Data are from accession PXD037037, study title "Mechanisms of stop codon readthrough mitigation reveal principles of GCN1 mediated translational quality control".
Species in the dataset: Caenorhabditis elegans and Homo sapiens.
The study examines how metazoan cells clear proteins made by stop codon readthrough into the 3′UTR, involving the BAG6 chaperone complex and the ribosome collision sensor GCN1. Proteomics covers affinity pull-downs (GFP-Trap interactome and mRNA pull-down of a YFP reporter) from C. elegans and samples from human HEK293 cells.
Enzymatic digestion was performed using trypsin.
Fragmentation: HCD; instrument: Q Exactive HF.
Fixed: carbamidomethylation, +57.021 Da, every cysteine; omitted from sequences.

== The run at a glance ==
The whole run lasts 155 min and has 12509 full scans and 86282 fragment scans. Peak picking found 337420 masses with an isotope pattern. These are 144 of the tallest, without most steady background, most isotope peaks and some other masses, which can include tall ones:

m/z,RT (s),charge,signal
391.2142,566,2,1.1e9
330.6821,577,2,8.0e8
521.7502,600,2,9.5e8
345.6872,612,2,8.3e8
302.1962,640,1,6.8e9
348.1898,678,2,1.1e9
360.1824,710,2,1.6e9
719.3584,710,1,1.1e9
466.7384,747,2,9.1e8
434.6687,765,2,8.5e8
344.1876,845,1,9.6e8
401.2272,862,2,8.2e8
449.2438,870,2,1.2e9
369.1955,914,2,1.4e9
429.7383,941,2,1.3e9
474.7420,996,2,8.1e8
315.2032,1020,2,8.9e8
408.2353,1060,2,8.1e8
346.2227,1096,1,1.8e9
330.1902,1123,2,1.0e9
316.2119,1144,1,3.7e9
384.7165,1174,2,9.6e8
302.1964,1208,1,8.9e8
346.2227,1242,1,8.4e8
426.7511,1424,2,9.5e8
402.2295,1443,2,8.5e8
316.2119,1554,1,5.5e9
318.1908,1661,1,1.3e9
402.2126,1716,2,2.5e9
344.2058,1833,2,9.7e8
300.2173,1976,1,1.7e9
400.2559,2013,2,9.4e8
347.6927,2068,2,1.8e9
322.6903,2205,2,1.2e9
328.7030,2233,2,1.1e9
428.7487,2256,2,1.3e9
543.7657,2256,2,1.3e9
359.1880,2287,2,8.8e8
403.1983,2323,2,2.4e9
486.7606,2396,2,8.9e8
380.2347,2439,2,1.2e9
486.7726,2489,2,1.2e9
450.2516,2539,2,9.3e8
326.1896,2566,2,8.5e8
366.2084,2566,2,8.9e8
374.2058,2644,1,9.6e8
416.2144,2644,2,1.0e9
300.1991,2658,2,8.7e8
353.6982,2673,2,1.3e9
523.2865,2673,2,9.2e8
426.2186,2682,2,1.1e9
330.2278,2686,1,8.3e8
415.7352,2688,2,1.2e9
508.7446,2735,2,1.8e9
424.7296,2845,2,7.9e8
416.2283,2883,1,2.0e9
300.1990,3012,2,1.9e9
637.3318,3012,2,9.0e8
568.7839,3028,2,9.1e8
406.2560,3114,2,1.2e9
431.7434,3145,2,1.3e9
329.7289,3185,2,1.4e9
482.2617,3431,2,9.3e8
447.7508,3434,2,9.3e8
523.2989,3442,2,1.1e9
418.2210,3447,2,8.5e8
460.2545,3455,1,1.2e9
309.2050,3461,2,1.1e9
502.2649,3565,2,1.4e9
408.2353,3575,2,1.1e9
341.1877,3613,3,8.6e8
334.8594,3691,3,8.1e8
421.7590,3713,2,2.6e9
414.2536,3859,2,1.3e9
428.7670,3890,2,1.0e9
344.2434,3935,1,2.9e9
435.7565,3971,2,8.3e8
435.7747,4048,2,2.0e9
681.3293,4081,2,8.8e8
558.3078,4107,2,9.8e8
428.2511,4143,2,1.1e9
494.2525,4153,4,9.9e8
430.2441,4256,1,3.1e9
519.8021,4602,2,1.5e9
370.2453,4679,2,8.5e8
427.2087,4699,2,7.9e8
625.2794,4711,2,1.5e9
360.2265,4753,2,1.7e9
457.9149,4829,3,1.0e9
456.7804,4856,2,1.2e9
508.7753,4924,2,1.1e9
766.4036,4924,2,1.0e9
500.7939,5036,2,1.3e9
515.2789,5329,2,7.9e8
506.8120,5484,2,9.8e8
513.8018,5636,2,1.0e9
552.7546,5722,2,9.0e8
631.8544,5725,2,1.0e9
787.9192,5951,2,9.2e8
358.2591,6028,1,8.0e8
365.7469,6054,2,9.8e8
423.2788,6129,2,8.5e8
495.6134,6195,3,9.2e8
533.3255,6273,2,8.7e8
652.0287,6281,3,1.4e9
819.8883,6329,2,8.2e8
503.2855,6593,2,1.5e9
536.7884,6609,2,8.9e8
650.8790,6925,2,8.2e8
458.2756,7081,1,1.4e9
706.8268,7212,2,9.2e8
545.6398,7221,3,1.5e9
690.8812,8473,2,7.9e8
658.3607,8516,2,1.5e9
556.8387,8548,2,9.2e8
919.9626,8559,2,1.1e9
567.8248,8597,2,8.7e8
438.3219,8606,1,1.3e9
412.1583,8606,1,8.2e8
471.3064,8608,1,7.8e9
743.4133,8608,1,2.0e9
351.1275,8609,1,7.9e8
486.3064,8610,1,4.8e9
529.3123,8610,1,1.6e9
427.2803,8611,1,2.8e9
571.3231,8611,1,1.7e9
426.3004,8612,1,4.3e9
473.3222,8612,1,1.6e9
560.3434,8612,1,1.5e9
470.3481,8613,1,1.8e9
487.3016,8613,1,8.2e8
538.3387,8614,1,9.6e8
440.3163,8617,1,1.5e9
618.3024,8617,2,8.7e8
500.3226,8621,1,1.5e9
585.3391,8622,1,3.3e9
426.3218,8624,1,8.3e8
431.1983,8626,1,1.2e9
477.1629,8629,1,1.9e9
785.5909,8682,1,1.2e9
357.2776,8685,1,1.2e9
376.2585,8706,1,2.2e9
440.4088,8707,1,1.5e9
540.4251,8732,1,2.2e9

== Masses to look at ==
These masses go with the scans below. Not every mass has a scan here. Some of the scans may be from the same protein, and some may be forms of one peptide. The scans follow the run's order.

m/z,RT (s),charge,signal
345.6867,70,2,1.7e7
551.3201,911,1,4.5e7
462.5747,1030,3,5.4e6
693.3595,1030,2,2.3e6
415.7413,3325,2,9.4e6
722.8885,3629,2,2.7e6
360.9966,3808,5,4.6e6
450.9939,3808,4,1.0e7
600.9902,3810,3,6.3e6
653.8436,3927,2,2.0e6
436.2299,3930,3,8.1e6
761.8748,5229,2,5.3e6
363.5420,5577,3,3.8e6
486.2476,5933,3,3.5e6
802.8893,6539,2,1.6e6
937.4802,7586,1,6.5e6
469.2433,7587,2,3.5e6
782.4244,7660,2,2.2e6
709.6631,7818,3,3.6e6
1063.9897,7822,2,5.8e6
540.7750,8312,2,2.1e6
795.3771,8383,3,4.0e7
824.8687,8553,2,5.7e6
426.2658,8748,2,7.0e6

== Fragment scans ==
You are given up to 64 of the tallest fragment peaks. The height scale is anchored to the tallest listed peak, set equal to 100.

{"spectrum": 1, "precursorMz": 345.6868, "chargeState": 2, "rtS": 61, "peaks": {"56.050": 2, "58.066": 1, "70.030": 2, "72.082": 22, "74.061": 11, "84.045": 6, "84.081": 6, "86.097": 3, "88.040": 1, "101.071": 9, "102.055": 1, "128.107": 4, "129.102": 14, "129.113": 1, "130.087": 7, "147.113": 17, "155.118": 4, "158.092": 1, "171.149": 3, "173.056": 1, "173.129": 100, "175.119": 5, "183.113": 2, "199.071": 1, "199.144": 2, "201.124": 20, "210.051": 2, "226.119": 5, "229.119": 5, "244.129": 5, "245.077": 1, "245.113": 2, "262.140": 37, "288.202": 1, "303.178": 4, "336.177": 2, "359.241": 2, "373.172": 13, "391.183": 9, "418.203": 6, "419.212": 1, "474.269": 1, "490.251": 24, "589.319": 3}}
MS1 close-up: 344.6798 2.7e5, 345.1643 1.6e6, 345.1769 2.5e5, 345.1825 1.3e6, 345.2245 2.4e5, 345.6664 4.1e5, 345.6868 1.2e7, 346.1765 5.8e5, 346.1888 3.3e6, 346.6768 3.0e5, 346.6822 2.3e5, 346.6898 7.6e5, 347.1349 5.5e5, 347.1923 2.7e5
Candidates: no confident match

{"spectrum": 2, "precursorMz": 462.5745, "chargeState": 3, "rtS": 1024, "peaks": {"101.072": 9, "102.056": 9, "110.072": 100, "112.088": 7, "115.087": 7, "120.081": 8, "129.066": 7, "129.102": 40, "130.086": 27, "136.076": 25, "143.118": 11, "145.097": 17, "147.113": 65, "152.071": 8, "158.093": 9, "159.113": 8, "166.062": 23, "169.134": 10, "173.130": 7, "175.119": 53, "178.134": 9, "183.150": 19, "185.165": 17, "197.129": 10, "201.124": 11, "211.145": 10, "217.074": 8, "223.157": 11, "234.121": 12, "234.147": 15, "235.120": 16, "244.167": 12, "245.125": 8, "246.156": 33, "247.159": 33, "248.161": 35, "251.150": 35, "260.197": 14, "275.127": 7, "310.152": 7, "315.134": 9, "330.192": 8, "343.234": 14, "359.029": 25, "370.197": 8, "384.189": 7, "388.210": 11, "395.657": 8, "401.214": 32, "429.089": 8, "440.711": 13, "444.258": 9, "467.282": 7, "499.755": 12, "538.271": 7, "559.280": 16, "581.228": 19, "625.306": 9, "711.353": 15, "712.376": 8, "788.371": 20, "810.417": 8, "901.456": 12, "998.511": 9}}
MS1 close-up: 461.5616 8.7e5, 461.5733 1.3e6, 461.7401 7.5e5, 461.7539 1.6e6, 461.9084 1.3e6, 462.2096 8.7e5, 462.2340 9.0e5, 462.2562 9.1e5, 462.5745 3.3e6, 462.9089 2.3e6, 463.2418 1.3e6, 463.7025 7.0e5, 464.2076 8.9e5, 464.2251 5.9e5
Candidates:
* LHHPLYSHPER	0.99
Ions assigned:
mz,ion
102.056,imm E
110.072,imm H
112.088,imm R-NH3
136.076,imm Y
158.093,y1-NH3
175.119,y1
223.157,a2
251.150,b2
370.197,b3-H2O
384.189,y3-NH3
388.210,b3
401.214,y3
499.755,y8++
538.271,y4
559.280,y9-H2O++
625.306,y5
788.371,y6
901.456,y7
998.511,y8

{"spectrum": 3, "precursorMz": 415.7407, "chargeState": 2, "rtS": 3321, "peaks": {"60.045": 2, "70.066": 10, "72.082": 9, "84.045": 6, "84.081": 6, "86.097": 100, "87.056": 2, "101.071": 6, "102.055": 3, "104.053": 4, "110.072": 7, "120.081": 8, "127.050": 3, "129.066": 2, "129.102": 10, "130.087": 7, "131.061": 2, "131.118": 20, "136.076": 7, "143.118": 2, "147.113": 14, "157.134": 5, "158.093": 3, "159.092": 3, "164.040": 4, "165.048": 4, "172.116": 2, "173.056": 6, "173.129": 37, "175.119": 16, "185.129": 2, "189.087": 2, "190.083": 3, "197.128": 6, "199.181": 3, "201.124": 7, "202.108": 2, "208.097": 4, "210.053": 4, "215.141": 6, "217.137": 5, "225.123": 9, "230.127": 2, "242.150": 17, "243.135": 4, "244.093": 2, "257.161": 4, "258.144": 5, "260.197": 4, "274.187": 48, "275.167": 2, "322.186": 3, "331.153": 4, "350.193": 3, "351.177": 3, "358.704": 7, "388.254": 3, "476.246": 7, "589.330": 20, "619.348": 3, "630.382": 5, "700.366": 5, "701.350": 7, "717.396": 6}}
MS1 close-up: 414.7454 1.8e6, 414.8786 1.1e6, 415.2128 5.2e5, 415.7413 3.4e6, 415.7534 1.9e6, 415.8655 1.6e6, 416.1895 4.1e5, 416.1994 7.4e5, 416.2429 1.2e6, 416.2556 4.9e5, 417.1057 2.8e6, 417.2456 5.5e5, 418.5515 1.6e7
Candidates:
* LQLSDVR	0.98
Ions assigned:
mz,ion
60.045,imm S
72.082,imm V
84.045,imm Q-NH3
86.097,imm L/I
101.071,imm Q
158.093,y1-NH3
173.129,int. LS-CO
175.119,y1
201.124,int. LS
225.123,b2-NH3
242.150,b2
257.161,y2-NH3
274.187,y2
350.193,y6-H2O++
476.246,y4
589.330,y5
700.366,y6-NH3
717.396,y6

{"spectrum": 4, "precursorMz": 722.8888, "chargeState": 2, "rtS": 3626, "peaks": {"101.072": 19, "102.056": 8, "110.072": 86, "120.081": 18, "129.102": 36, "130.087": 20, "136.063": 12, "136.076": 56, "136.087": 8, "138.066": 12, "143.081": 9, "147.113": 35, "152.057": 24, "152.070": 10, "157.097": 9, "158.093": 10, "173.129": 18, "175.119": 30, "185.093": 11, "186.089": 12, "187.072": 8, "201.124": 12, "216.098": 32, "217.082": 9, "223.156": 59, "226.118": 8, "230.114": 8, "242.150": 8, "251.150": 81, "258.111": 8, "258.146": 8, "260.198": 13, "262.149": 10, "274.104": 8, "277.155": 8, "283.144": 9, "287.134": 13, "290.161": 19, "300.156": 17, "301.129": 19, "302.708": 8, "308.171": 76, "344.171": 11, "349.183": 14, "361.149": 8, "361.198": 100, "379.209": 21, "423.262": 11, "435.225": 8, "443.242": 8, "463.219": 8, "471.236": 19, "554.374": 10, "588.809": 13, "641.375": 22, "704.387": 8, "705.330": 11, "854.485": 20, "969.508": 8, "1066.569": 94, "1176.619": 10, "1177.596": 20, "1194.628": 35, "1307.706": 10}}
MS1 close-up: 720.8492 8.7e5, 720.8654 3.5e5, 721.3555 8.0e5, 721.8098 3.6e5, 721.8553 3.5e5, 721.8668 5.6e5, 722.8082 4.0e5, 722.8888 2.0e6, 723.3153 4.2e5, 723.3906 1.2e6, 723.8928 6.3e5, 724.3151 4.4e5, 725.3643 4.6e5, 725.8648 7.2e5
Candidates:
* HLQPDNVGPLAQR	0.99
Ions assigned:
mz,ion
101.072,imm Q
110.072,imm H
129.102,int. VG-CO
157.097,int. VG
158.093,y1-NH3
175.119,y1
223.156,a2
226.118,int. QP
242.150,int. LQ
251.150,b2
361.198,b3-H2O
379.209,b3
588.809,y11-H2O++
641.375,y6
705.330,b6
854.485,y8
969.508,y9
1066.569,y10
1176.619,y11-H2O
1177.596,y11-NH3
1194.628,y11
1307.706,y12

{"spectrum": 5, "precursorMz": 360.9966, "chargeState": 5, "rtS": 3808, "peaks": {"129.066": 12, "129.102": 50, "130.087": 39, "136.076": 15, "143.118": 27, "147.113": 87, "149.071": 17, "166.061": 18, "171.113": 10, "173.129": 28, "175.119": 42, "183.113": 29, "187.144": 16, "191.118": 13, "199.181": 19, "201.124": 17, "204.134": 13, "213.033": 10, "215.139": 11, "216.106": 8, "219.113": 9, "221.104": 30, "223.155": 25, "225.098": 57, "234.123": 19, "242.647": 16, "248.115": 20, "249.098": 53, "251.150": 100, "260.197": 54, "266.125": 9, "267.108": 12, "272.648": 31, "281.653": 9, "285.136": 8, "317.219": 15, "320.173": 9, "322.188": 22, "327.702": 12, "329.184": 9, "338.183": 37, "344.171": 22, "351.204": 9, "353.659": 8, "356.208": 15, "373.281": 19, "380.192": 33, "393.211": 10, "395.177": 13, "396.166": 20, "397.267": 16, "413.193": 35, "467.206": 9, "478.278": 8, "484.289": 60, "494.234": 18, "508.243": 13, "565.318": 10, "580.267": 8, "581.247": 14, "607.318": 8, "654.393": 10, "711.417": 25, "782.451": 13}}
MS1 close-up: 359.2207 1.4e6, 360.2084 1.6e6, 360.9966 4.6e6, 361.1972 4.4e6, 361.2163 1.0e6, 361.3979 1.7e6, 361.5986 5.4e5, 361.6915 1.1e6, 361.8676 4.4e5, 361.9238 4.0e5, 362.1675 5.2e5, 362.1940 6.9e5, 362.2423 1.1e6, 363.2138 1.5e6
Candidates:
* LHEQVQHFAGGLSHLK	0.99
Ions assigned:
mz,ion
129.102,y1-H2O
130.087,y1-NH3
147.113,y1
223.155,a2
242.647,y4++
251.150,b2
260.197,y2
320.173,int. LSH-H2O
327.702,y6++
338.183,int. LSH
356.208,y7++
380.192,b3
413.193,int. QHF
484.289,y4
494.234,int. HEQV
607.318,b5
654.393,y6
711.417,y7
782.451,y8

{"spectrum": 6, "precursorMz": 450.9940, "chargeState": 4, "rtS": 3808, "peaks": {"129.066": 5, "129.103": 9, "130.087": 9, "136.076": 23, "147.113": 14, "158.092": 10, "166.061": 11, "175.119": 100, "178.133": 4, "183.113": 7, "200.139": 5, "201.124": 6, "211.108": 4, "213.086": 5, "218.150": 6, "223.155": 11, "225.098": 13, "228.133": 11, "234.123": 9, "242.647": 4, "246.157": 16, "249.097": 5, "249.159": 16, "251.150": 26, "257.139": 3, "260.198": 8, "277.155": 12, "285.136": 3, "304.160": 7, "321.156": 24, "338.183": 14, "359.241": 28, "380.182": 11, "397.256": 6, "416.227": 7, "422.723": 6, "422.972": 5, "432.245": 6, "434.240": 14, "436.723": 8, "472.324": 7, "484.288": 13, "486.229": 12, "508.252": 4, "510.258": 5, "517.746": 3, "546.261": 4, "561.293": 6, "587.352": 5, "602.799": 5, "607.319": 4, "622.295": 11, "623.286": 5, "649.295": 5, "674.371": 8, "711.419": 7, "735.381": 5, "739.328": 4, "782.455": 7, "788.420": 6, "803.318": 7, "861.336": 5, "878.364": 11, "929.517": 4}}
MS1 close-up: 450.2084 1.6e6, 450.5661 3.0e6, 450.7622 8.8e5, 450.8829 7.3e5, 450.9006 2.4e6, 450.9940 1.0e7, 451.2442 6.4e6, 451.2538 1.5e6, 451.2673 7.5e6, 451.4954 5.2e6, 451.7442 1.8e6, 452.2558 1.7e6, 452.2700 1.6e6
Same neutral mass as scan 5, at another charge and at about the same time. Recurring here: that scan's b2, b5, y1, y2, y4, y4++, y7 and y8.
Candidates:
* LHEQVQHFAGGLSHLK	0.99
Ions assigned:
mz,ion
129.103,y1-H2O
130.087,y1-NH3
147.113,y1
223.155,a2
228.133,int. GGL
242.647,y4++
251.150,b2
260.198,y2
304.160,b5++
338.183,int. LSH
397.256,y3
422.723,y15++++
422.972,y15++++ iso1
436.723,b7++
484.288,y4
508.252,b4
510.258,b8++
602.799,b11++
607.319,b5
711.419,y7
735.381,b6
782.455,y8
929.517,y9
Likely interfering peptide: ERAEYNDLLAR, charge 3, m/z 450.57; its peaks: y1 175.119, y2 246.157, y3 359.241, y4 472.324, b4 486.229, y5 587.352, b5 649.295, b7 878.364

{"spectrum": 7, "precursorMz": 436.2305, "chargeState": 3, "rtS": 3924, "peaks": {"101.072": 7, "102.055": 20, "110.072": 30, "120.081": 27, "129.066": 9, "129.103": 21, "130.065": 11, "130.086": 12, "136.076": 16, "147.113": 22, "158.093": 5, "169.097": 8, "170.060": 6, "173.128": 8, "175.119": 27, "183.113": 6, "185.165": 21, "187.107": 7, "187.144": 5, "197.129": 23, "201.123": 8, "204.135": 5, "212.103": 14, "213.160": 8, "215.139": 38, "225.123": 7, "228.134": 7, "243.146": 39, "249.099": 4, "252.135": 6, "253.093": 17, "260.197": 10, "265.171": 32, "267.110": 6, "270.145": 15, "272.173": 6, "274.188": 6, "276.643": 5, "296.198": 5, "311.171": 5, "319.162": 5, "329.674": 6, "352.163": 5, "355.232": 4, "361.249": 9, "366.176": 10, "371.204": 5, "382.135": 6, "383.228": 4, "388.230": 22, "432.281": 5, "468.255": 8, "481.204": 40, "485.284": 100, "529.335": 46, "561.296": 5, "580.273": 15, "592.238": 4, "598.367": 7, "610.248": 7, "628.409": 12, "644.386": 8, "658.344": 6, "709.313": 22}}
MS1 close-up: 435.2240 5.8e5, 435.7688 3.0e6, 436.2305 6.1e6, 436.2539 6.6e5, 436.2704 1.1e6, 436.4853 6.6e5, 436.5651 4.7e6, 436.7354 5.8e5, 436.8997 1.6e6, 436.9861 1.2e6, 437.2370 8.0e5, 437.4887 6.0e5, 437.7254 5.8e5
Candidates:
* VEHDVELPNVR	0.99
Ions assigned:
mz,ion
102.055,imm E
110.072,imm H
158.093,y1-NH3
175.119,y1
201.123,a2
243.146,y4++
274.188,y2
311.171,int. PNV
352.163,int. HDV
366.176,b3
371.204,y3-NH3
382.135,int. EHD
388.230,y3
468.255,y4-NH3
481.204,b4
485.284,y4
580.273,b5
598.367,y5
709.313,b6

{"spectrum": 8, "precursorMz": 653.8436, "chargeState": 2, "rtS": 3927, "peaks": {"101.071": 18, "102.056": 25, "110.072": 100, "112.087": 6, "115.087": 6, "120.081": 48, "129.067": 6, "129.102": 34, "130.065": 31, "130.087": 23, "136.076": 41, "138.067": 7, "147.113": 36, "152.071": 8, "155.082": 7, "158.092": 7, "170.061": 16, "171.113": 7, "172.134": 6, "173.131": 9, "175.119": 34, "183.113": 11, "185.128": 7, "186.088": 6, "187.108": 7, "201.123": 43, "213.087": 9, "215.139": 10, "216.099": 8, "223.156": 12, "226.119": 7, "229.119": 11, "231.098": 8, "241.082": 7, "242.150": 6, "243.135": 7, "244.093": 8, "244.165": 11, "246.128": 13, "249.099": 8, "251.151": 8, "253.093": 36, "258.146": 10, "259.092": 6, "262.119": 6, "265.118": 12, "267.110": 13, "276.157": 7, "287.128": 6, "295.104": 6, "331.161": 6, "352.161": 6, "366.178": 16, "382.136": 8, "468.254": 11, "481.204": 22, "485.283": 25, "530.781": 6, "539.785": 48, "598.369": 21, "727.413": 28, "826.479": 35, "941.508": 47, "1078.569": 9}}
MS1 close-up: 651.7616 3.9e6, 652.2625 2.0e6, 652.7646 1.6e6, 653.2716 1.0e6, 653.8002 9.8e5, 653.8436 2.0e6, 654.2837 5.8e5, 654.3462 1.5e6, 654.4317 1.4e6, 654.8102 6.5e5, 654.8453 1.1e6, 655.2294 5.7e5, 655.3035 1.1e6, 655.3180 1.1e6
Same neutral mass as scan 7, in a different charge state and at about the same time. The peaks in common include scan 7's b3, b4, y1, y4 and y5.
Candidates:
* VEHDVELPNVR	0.99
Ions assigned:
mz,ion
102.056,imm E
110.072,imm H
112.087,imm R-NH3
158.092,y1-NH3
175.119,y1
201.123,a2
215.139,int. EL-CO
229.119,b2
243.135,int. EL
249.099,int. EH-H2O
253.093,int. HD
267.110,int. EH
352.161,int. HDV
366.178,b3
382.136,int. EHD
468.254,y4-NH3
481.204,b4
485.283,y4
530.781,y9-H2O++
539.785,y9++
598.369,y5
727.413,y6
826.479,y7
941.508,y8
1078.569,y9

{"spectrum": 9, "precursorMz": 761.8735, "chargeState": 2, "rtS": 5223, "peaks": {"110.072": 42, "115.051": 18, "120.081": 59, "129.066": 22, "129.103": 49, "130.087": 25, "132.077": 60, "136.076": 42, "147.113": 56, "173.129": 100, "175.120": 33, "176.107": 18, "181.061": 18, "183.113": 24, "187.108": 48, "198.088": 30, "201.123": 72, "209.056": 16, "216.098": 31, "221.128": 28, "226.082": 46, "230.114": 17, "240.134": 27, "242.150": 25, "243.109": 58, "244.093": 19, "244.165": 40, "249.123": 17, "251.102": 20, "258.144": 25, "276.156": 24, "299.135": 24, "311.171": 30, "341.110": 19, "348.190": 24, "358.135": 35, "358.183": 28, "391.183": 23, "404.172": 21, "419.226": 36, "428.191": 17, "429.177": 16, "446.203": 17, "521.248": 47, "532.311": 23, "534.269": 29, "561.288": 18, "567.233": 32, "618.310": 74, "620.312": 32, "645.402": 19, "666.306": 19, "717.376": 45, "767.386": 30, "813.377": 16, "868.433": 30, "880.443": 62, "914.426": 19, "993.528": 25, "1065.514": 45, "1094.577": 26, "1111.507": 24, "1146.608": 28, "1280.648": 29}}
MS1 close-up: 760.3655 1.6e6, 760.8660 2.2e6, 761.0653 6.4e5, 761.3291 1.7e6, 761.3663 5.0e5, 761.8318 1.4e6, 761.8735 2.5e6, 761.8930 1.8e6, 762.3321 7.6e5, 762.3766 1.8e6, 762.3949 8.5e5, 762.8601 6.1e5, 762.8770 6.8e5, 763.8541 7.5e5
Candidates:
* NQDATIYVGGLDEK	0.99
Ions assigned:
mz,ion
129.103,y1-H2O
130.087,y1-NH3
136.076,imm Y
147.113,y1
226.082,b2-NH3
243.109,b2
258.144,y2-H2O
276.156,y2
341.110,b3-NH3
358.135,b3
391.183,y3
429.177,b4
561.288,y5
618.310,y6
717.376,y7
880.443,y8
993.528,y9
1094.577,y10
1280.648,y12

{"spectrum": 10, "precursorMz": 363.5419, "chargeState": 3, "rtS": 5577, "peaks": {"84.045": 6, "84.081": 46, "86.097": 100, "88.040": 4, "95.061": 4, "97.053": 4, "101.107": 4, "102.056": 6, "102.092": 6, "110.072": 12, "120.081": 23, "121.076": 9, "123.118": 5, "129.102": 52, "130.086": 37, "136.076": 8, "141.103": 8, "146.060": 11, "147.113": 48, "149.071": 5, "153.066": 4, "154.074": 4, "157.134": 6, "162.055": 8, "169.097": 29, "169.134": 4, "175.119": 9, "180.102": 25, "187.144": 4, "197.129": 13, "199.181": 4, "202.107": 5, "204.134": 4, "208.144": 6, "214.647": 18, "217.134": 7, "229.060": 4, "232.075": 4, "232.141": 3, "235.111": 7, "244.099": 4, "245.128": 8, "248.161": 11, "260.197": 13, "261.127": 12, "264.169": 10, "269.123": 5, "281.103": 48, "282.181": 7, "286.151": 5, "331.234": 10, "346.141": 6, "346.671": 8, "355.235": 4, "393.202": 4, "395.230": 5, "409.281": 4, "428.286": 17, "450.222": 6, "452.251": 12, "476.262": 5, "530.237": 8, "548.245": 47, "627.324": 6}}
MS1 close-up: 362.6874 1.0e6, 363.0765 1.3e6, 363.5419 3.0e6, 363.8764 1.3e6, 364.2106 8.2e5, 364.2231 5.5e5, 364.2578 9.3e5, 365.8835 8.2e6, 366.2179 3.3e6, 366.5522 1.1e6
Candidates:
* ERFDLPALK	0.95
Ions assigned:
mz,ion
84.045,imm E-H2O
84.081,imm K-NH3
86.097,imm L/I
88.040,imm D
101.107,imm K
102.056,a1
120.081,imm F
129.102,y1-H2O
130.086,y1-NH3
141.103,int. PA-CO
147.113,y1
169.097,int. PA
214.647,y4++
260.197,y2
269.123,b2-NH3
282.181,int. LPA
286.151,b2
331.234,y3
428.286,y4
530.237,b4-H2O
548.245,b4

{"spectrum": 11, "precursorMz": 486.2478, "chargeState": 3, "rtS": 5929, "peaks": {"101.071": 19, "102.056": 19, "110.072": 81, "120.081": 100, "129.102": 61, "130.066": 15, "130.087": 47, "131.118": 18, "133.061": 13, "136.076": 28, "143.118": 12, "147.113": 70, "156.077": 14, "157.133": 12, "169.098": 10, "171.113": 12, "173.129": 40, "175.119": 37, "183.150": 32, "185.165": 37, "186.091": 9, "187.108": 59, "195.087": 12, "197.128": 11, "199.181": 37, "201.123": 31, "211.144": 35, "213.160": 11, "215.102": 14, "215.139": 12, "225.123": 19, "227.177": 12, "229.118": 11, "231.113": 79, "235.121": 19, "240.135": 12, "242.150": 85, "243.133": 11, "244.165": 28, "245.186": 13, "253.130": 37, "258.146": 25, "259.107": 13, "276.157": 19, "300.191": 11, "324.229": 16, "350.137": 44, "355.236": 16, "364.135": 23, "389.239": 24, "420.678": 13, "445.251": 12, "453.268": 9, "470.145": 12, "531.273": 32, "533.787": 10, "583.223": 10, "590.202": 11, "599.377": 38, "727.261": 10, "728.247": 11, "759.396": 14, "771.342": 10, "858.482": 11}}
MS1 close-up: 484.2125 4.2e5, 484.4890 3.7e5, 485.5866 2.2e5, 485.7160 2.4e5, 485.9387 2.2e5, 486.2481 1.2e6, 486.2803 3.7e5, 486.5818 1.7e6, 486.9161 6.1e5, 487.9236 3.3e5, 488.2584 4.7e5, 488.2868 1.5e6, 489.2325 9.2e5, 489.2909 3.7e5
Candidates:
* QFDCGHLPILEK	0.90
Ions assigned:
mz,ion
101.071,a1
102.056,imm E
110.072,imm H
120.081,imm F
129.102,y1-H2O
130.066,y2-NH3++
130.087,y1-NH3
147.113,y1
258.146,y2-H2O
259.107,b2-NH3
276.157,y2
300.191,y5++
324.229,int. LPI
364.135,b6-H2O++
389.239,y3
420.678,b7-H2O++
453.268,int. PILE
470.145,int. DCGH
533.787,y9++
590.202,b5-H2O
599.377,y5
727.261,b6-H2O
728.247,b6-NH3

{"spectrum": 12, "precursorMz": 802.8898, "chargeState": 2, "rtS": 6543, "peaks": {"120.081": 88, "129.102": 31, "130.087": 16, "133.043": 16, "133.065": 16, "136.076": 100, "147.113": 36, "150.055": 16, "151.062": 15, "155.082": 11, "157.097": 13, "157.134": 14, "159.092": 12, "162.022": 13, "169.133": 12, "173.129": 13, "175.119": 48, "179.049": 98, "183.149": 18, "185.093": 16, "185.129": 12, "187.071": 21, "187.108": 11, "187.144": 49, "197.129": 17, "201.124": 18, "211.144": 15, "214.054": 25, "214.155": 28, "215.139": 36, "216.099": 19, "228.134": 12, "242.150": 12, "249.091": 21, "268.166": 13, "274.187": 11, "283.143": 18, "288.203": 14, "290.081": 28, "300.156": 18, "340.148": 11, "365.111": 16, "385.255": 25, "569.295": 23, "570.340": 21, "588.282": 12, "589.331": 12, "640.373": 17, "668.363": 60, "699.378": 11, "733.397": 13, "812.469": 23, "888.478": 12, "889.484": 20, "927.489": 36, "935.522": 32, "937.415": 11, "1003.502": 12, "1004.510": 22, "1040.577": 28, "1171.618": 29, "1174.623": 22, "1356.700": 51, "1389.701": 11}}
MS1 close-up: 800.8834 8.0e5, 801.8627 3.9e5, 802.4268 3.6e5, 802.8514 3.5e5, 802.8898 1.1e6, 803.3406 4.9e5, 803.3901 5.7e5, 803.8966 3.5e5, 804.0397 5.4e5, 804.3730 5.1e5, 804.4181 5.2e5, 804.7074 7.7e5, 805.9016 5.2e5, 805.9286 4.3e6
Candidates:
* TM[+15.9949]GGAMLDLEGQPLR	0.90
Ions assigned:
mz,ion
175.119,y1
185.093,b2-CH4SO
249.091,b2
288.203,y2
300.156,int. LEG
385.255,y3
570.340,y5
699.378,y6
812.469,y7
927.489,y8
1040.577,y9
1171.618,y10
1356.700,y13

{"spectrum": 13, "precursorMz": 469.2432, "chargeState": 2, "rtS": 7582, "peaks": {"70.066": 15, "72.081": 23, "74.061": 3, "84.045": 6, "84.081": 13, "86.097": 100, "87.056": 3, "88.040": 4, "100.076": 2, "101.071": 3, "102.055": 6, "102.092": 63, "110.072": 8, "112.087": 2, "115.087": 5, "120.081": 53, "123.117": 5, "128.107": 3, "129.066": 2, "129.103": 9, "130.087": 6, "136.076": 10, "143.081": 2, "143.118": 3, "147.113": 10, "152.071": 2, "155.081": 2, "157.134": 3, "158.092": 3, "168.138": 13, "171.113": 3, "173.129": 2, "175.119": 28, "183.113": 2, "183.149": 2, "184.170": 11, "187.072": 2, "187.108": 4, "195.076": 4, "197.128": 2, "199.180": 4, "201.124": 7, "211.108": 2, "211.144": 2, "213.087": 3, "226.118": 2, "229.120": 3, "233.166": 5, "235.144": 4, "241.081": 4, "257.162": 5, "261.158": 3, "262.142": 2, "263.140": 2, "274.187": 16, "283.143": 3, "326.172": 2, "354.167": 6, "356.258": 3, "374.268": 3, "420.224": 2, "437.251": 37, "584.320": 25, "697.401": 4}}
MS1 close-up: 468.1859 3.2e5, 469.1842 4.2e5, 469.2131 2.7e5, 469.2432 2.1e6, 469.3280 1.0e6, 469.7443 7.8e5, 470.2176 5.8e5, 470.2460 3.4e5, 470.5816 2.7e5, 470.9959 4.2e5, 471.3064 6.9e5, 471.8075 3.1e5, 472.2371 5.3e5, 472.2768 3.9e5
Candidates:
* [-17.0265]-QELFYVR	0.99
Ions assigned:
mz,ion
72.081,imm V
84.045,a1
86.097,imm L/I
101.071,imm Q
102.055,imm E
112.087,imm R-NH3
120.081,imm F
136.076,imm Y
158.092,y1-NH3
175.119,y1
213.087,a2
233.166,int. LF-CO
235.144,int. YV-CO
241.081,b2
257.162,y2-NH3
261.158,int. LF
263.140,int. YV
274.187,y2
326.172,a3
354.167,b3
420.224,y3-NH3
437.251,y3
584.320,y4
697.401,y5

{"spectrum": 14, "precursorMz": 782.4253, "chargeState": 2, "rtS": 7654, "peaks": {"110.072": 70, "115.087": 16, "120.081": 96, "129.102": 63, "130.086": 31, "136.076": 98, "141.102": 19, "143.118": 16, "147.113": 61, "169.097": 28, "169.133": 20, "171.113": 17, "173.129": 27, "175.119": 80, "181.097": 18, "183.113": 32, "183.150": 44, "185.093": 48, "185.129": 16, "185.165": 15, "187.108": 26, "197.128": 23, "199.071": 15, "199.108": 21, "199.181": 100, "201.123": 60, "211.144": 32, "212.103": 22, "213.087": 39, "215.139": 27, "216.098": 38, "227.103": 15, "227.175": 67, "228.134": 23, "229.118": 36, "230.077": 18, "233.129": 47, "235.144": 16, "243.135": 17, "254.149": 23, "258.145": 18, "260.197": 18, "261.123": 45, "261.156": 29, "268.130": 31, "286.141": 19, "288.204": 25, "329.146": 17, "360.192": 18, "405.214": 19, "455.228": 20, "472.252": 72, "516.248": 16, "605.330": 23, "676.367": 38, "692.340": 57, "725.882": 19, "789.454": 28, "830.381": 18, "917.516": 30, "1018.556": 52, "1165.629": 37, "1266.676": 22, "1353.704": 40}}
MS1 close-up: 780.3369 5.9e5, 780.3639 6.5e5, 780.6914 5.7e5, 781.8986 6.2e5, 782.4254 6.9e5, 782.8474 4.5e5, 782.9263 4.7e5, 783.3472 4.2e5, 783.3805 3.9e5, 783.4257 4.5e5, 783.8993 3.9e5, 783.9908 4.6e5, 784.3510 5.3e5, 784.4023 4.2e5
Candidates:
* LPSTFTQLATVTER	0.99
Ions assigned:
mz,ion
120.081,imm F
175.119,y1
183.150,a2
211.144,b2
268.130,int. PST-H2O
286.141,int. PST
405.214,y3
605.330,y5
676.367,y6
725.882,y13++
789.454,y7
917.516,y8
1018.556,y9
1165.629,y10
1266.676,y11
1353.704,y12

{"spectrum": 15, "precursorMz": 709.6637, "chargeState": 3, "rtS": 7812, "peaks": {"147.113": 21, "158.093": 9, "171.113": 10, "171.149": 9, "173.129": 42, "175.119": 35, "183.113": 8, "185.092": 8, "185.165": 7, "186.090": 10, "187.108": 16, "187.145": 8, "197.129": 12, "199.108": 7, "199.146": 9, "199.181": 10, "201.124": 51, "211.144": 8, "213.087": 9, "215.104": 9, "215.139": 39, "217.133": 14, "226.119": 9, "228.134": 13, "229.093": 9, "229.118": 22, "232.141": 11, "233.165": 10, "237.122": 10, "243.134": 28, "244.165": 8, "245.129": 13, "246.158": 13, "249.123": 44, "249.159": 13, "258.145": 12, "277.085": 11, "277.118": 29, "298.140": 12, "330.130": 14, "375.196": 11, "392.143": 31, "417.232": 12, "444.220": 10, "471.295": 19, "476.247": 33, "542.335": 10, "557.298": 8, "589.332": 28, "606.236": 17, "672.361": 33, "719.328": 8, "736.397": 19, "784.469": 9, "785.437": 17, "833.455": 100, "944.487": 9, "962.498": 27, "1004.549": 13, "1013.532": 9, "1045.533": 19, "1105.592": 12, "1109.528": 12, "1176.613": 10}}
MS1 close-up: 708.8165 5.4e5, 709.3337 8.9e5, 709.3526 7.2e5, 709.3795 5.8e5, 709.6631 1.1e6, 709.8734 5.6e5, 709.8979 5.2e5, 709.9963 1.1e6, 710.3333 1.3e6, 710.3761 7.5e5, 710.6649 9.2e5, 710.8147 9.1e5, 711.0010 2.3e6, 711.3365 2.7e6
Candidates:
* FEDVDINNAM[+15.9949]EPFLTAER	0.99
Ions assigned:
mz,ion
158.093,y1-NH3
175.119,y1
249.123,a2
277.118,b2
330.130,int. DVD
375.196,y3
392.143,b3
417.232,y7++
476.247,y4
589.332,y5
606.236,b5
719.328,b6
736.397,y6
833.455,y7
944.487,y8-H2O
962.498,y8
1045.533,y9-CH4SO
1109.528,y9

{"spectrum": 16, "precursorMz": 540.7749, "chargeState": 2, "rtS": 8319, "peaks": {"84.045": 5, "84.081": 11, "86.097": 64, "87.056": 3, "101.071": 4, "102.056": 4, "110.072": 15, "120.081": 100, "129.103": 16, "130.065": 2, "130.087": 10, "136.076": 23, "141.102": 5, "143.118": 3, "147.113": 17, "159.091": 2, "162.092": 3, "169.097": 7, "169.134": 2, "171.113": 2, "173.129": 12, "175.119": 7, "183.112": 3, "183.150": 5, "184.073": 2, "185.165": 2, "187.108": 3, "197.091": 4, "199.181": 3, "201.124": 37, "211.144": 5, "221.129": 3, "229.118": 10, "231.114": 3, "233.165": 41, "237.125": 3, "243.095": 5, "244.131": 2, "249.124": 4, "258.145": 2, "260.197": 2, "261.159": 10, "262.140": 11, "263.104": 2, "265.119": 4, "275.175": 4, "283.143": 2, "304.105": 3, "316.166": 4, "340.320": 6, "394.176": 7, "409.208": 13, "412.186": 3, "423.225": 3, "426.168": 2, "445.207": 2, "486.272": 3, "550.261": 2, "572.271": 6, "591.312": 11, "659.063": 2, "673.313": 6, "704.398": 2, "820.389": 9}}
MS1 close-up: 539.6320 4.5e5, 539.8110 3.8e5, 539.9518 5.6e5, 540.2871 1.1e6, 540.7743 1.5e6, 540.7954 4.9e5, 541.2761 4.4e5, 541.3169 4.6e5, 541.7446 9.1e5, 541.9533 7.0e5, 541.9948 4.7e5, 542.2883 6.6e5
Candidates:
* FLFTYFDK	0.99
Ions assigned:
mz,ion
84.081,imm K-NH3
86.097,imm L/I
120.081,imm F
129.103,y1-H2O
130.087,y1-NH3
136.076,imm Y
147.113,y1
221.129,int. FT-CO
231.114,int. FT-H2O
233.165,a2
237.125,int. TY-CO
244.131,y2-H2O
249.124,int. FT
261.159,b2
262.140,y2
263.104,int. FD
265.119,int. TY
394.176,int. FTY-H2O
409.208,y3
412.186,int. FTY
426.168,int. YFD
572.271,y4
673.313,y5
820.389,y6

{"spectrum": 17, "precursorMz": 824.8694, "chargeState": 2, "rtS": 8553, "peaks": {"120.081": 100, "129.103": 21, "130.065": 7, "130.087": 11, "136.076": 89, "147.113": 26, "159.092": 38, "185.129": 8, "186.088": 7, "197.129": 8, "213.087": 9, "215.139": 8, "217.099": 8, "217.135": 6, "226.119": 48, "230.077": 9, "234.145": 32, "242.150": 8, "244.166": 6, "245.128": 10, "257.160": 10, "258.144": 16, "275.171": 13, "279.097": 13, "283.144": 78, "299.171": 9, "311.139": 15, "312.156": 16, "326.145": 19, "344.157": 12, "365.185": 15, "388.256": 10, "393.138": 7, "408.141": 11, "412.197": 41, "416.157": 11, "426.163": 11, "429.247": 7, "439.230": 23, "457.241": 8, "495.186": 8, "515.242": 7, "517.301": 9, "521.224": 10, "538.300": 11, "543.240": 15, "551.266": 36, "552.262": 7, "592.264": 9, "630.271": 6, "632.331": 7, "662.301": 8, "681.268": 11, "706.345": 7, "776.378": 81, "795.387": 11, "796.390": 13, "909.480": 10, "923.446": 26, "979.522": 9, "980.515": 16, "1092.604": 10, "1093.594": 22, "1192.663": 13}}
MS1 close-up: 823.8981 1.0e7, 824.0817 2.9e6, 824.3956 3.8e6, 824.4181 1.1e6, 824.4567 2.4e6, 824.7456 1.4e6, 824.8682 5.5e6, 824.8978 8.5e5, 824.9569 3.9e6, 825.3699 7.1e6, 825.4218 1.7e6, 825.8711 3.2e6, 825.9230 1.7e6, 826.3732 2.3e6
Candidates:
* FYDNWFPQWMSK	0.99
Ions assigned:
mz,ion
120.081,imm F
129.103,y1-H2O
130.087,y1-NH3
136.076,imm Y
147.113,y1
159.092,imm W
217.135,int. FP-CO
226.119,int. PQ
230.077,int. DN
234.145,y2
245.128,int. FP
279.097,int. YD
283.144,a2
311.139,b2
365.185,y3
412.197,int. PQW
416.157,int. DNW
426.163,b3
543.240,int. PQWM
551.266,y4
630.271,int. PQWMS
662.301,y5-NH3
776.378,y6
923.446,y7
Likely interfering peptide: GTGGALVLAIYDEIQK, charge 2, m/z 824.45; its peaks: y2 275.171, b5 344.157, y3 388.256, b6 457.241, y4 517.301, y6 795.387

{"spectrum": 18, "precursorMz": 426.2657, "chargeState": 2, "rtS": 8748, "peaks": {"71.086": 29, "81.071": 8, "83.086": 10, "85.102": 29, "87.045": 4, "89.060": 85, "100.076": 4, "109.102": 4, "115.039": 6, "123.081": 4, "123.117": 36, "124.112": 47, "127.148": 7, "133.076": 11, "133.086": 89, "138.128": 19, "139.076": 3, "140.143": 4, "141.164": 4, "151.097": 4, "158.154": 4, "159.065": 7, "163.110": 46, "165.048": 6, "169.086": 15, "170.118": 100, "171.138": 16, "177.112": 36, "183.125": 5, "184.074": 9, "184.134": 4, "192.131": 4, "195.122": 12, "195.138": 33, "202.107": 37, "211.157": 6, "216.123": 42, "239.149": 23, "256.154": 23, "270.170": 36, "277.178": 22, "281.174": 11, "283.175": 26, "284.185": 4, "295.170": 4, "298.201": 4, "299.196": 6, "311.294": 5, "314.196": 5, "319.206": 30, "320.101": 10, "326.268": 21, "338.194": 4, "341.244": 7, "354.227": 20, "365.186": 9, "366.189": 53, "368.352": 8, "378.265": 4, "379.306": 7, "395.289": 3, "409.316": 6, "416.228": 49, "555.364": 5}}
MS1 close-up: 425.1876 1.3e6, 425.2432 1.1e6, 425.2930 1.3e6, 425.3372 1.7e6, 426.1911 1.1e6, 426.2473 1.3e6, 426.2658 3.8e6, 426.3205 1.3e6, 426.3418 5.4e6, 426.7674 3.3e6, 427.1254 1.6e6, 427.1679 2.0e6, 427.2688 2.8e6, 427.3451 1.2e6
Candidates: not identified

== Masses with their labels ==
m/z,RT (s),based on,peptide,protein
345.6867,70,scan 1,no label,-
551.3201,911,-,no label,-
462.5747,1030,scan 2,LHHPLYSHPER,azyx-1
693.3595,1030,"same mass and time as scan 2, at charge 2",LHHPLYSHPER,azyx-1
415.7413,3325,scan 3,LQLSDVR,gpap-1
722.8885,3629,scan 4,HLQPDNVGPLAQR,let-418
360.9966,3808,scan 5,LHEQVQHFAGGLSHLK,dnc-2
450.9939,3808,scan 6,LHEQVQHFAGGLSHLK,dnc-2
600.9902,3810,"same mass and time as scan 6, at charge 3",LHEQVQHFAGGLSHLK,dnc-2
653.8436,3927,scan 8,VEHDVELPNVR,dnc-2
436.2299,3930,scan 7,VEHDVELPNVR,dnc-2
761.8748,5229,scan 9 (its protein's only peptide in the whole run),NQDATIYVGGLDEK,sap-49 (rests on one peptide)
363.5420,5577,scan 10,ERFDLPALK,parg-2
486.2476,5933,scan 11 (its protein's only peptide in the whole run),QFDCGHLPILEK,C16D9.4 (rests on one peptide)
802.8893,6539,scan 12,TM[+15.9949]GGAMLDLEGQPLR,gpap-1
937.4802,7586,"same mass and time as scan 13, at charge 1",[-17.0265]-QELFYVR,NADH dehydrogenase [ubiquinone] 1 alpha subcomplex subunit 4 (Q9U2R7)
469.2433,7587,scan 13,[-17.0265]-QELFYVR,NADH dehydrogenase [ubiquinone] 1 alpha subcomplex subunit 4 (Q9U2R7)
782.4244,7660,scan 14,LPSTFTQLATVTER,let-418
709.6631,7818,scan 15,FEDVDINNAM[+15.9949]EPFLTAER,ndua-13
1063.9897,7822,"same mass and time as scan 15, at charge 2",FEDVDINNAM[+15.9949]EPFLTAER,ndua-13
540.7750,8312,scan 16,FLFTYFDK,parg-2 (or a close relative)
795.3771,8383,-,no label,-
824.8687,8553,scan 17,FYDNWFPQWMSK,ndua-13
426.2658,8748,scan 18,no label,-

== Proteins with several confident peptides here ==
- Scans 3 and 12: 2 peptides of Putative inositol monophosphatase 3 (gpap-1, Q5ZEQ3). These scans cover residues 156-162 and 301-315 of its 348 residues.
- Scans 4 and 14: 2 peptides of Protein let-418 (let-418, G5EBZ4). These scans cover residues 1611-1623 and 1673-1686 of its 1829 residues.
- Scans 5, 6, 7 and 8: 2 peptides of Probable dynactin subunit 2 (dnc-2, Q09248). These scans cover residues 148-158 and 270-285 of its 331 residues.
- Scans 10 and 16: 2 peptides of Poly(ADP-ribose) glycohydrolase 2 (parg-2, Q9N5L4). These scans cover residues 95-103 and 191-198 of its 485 residues. 1 of the peptides could also come from a close relative.
- Scans 15 and 17: 2 peptides of NADH dehydrogenase [ubiquinone] 1 alpha subcomplex subunit 13 (ndua-13, O44955). These scans cover residues 63-80 and 157-168 of its 171 residues.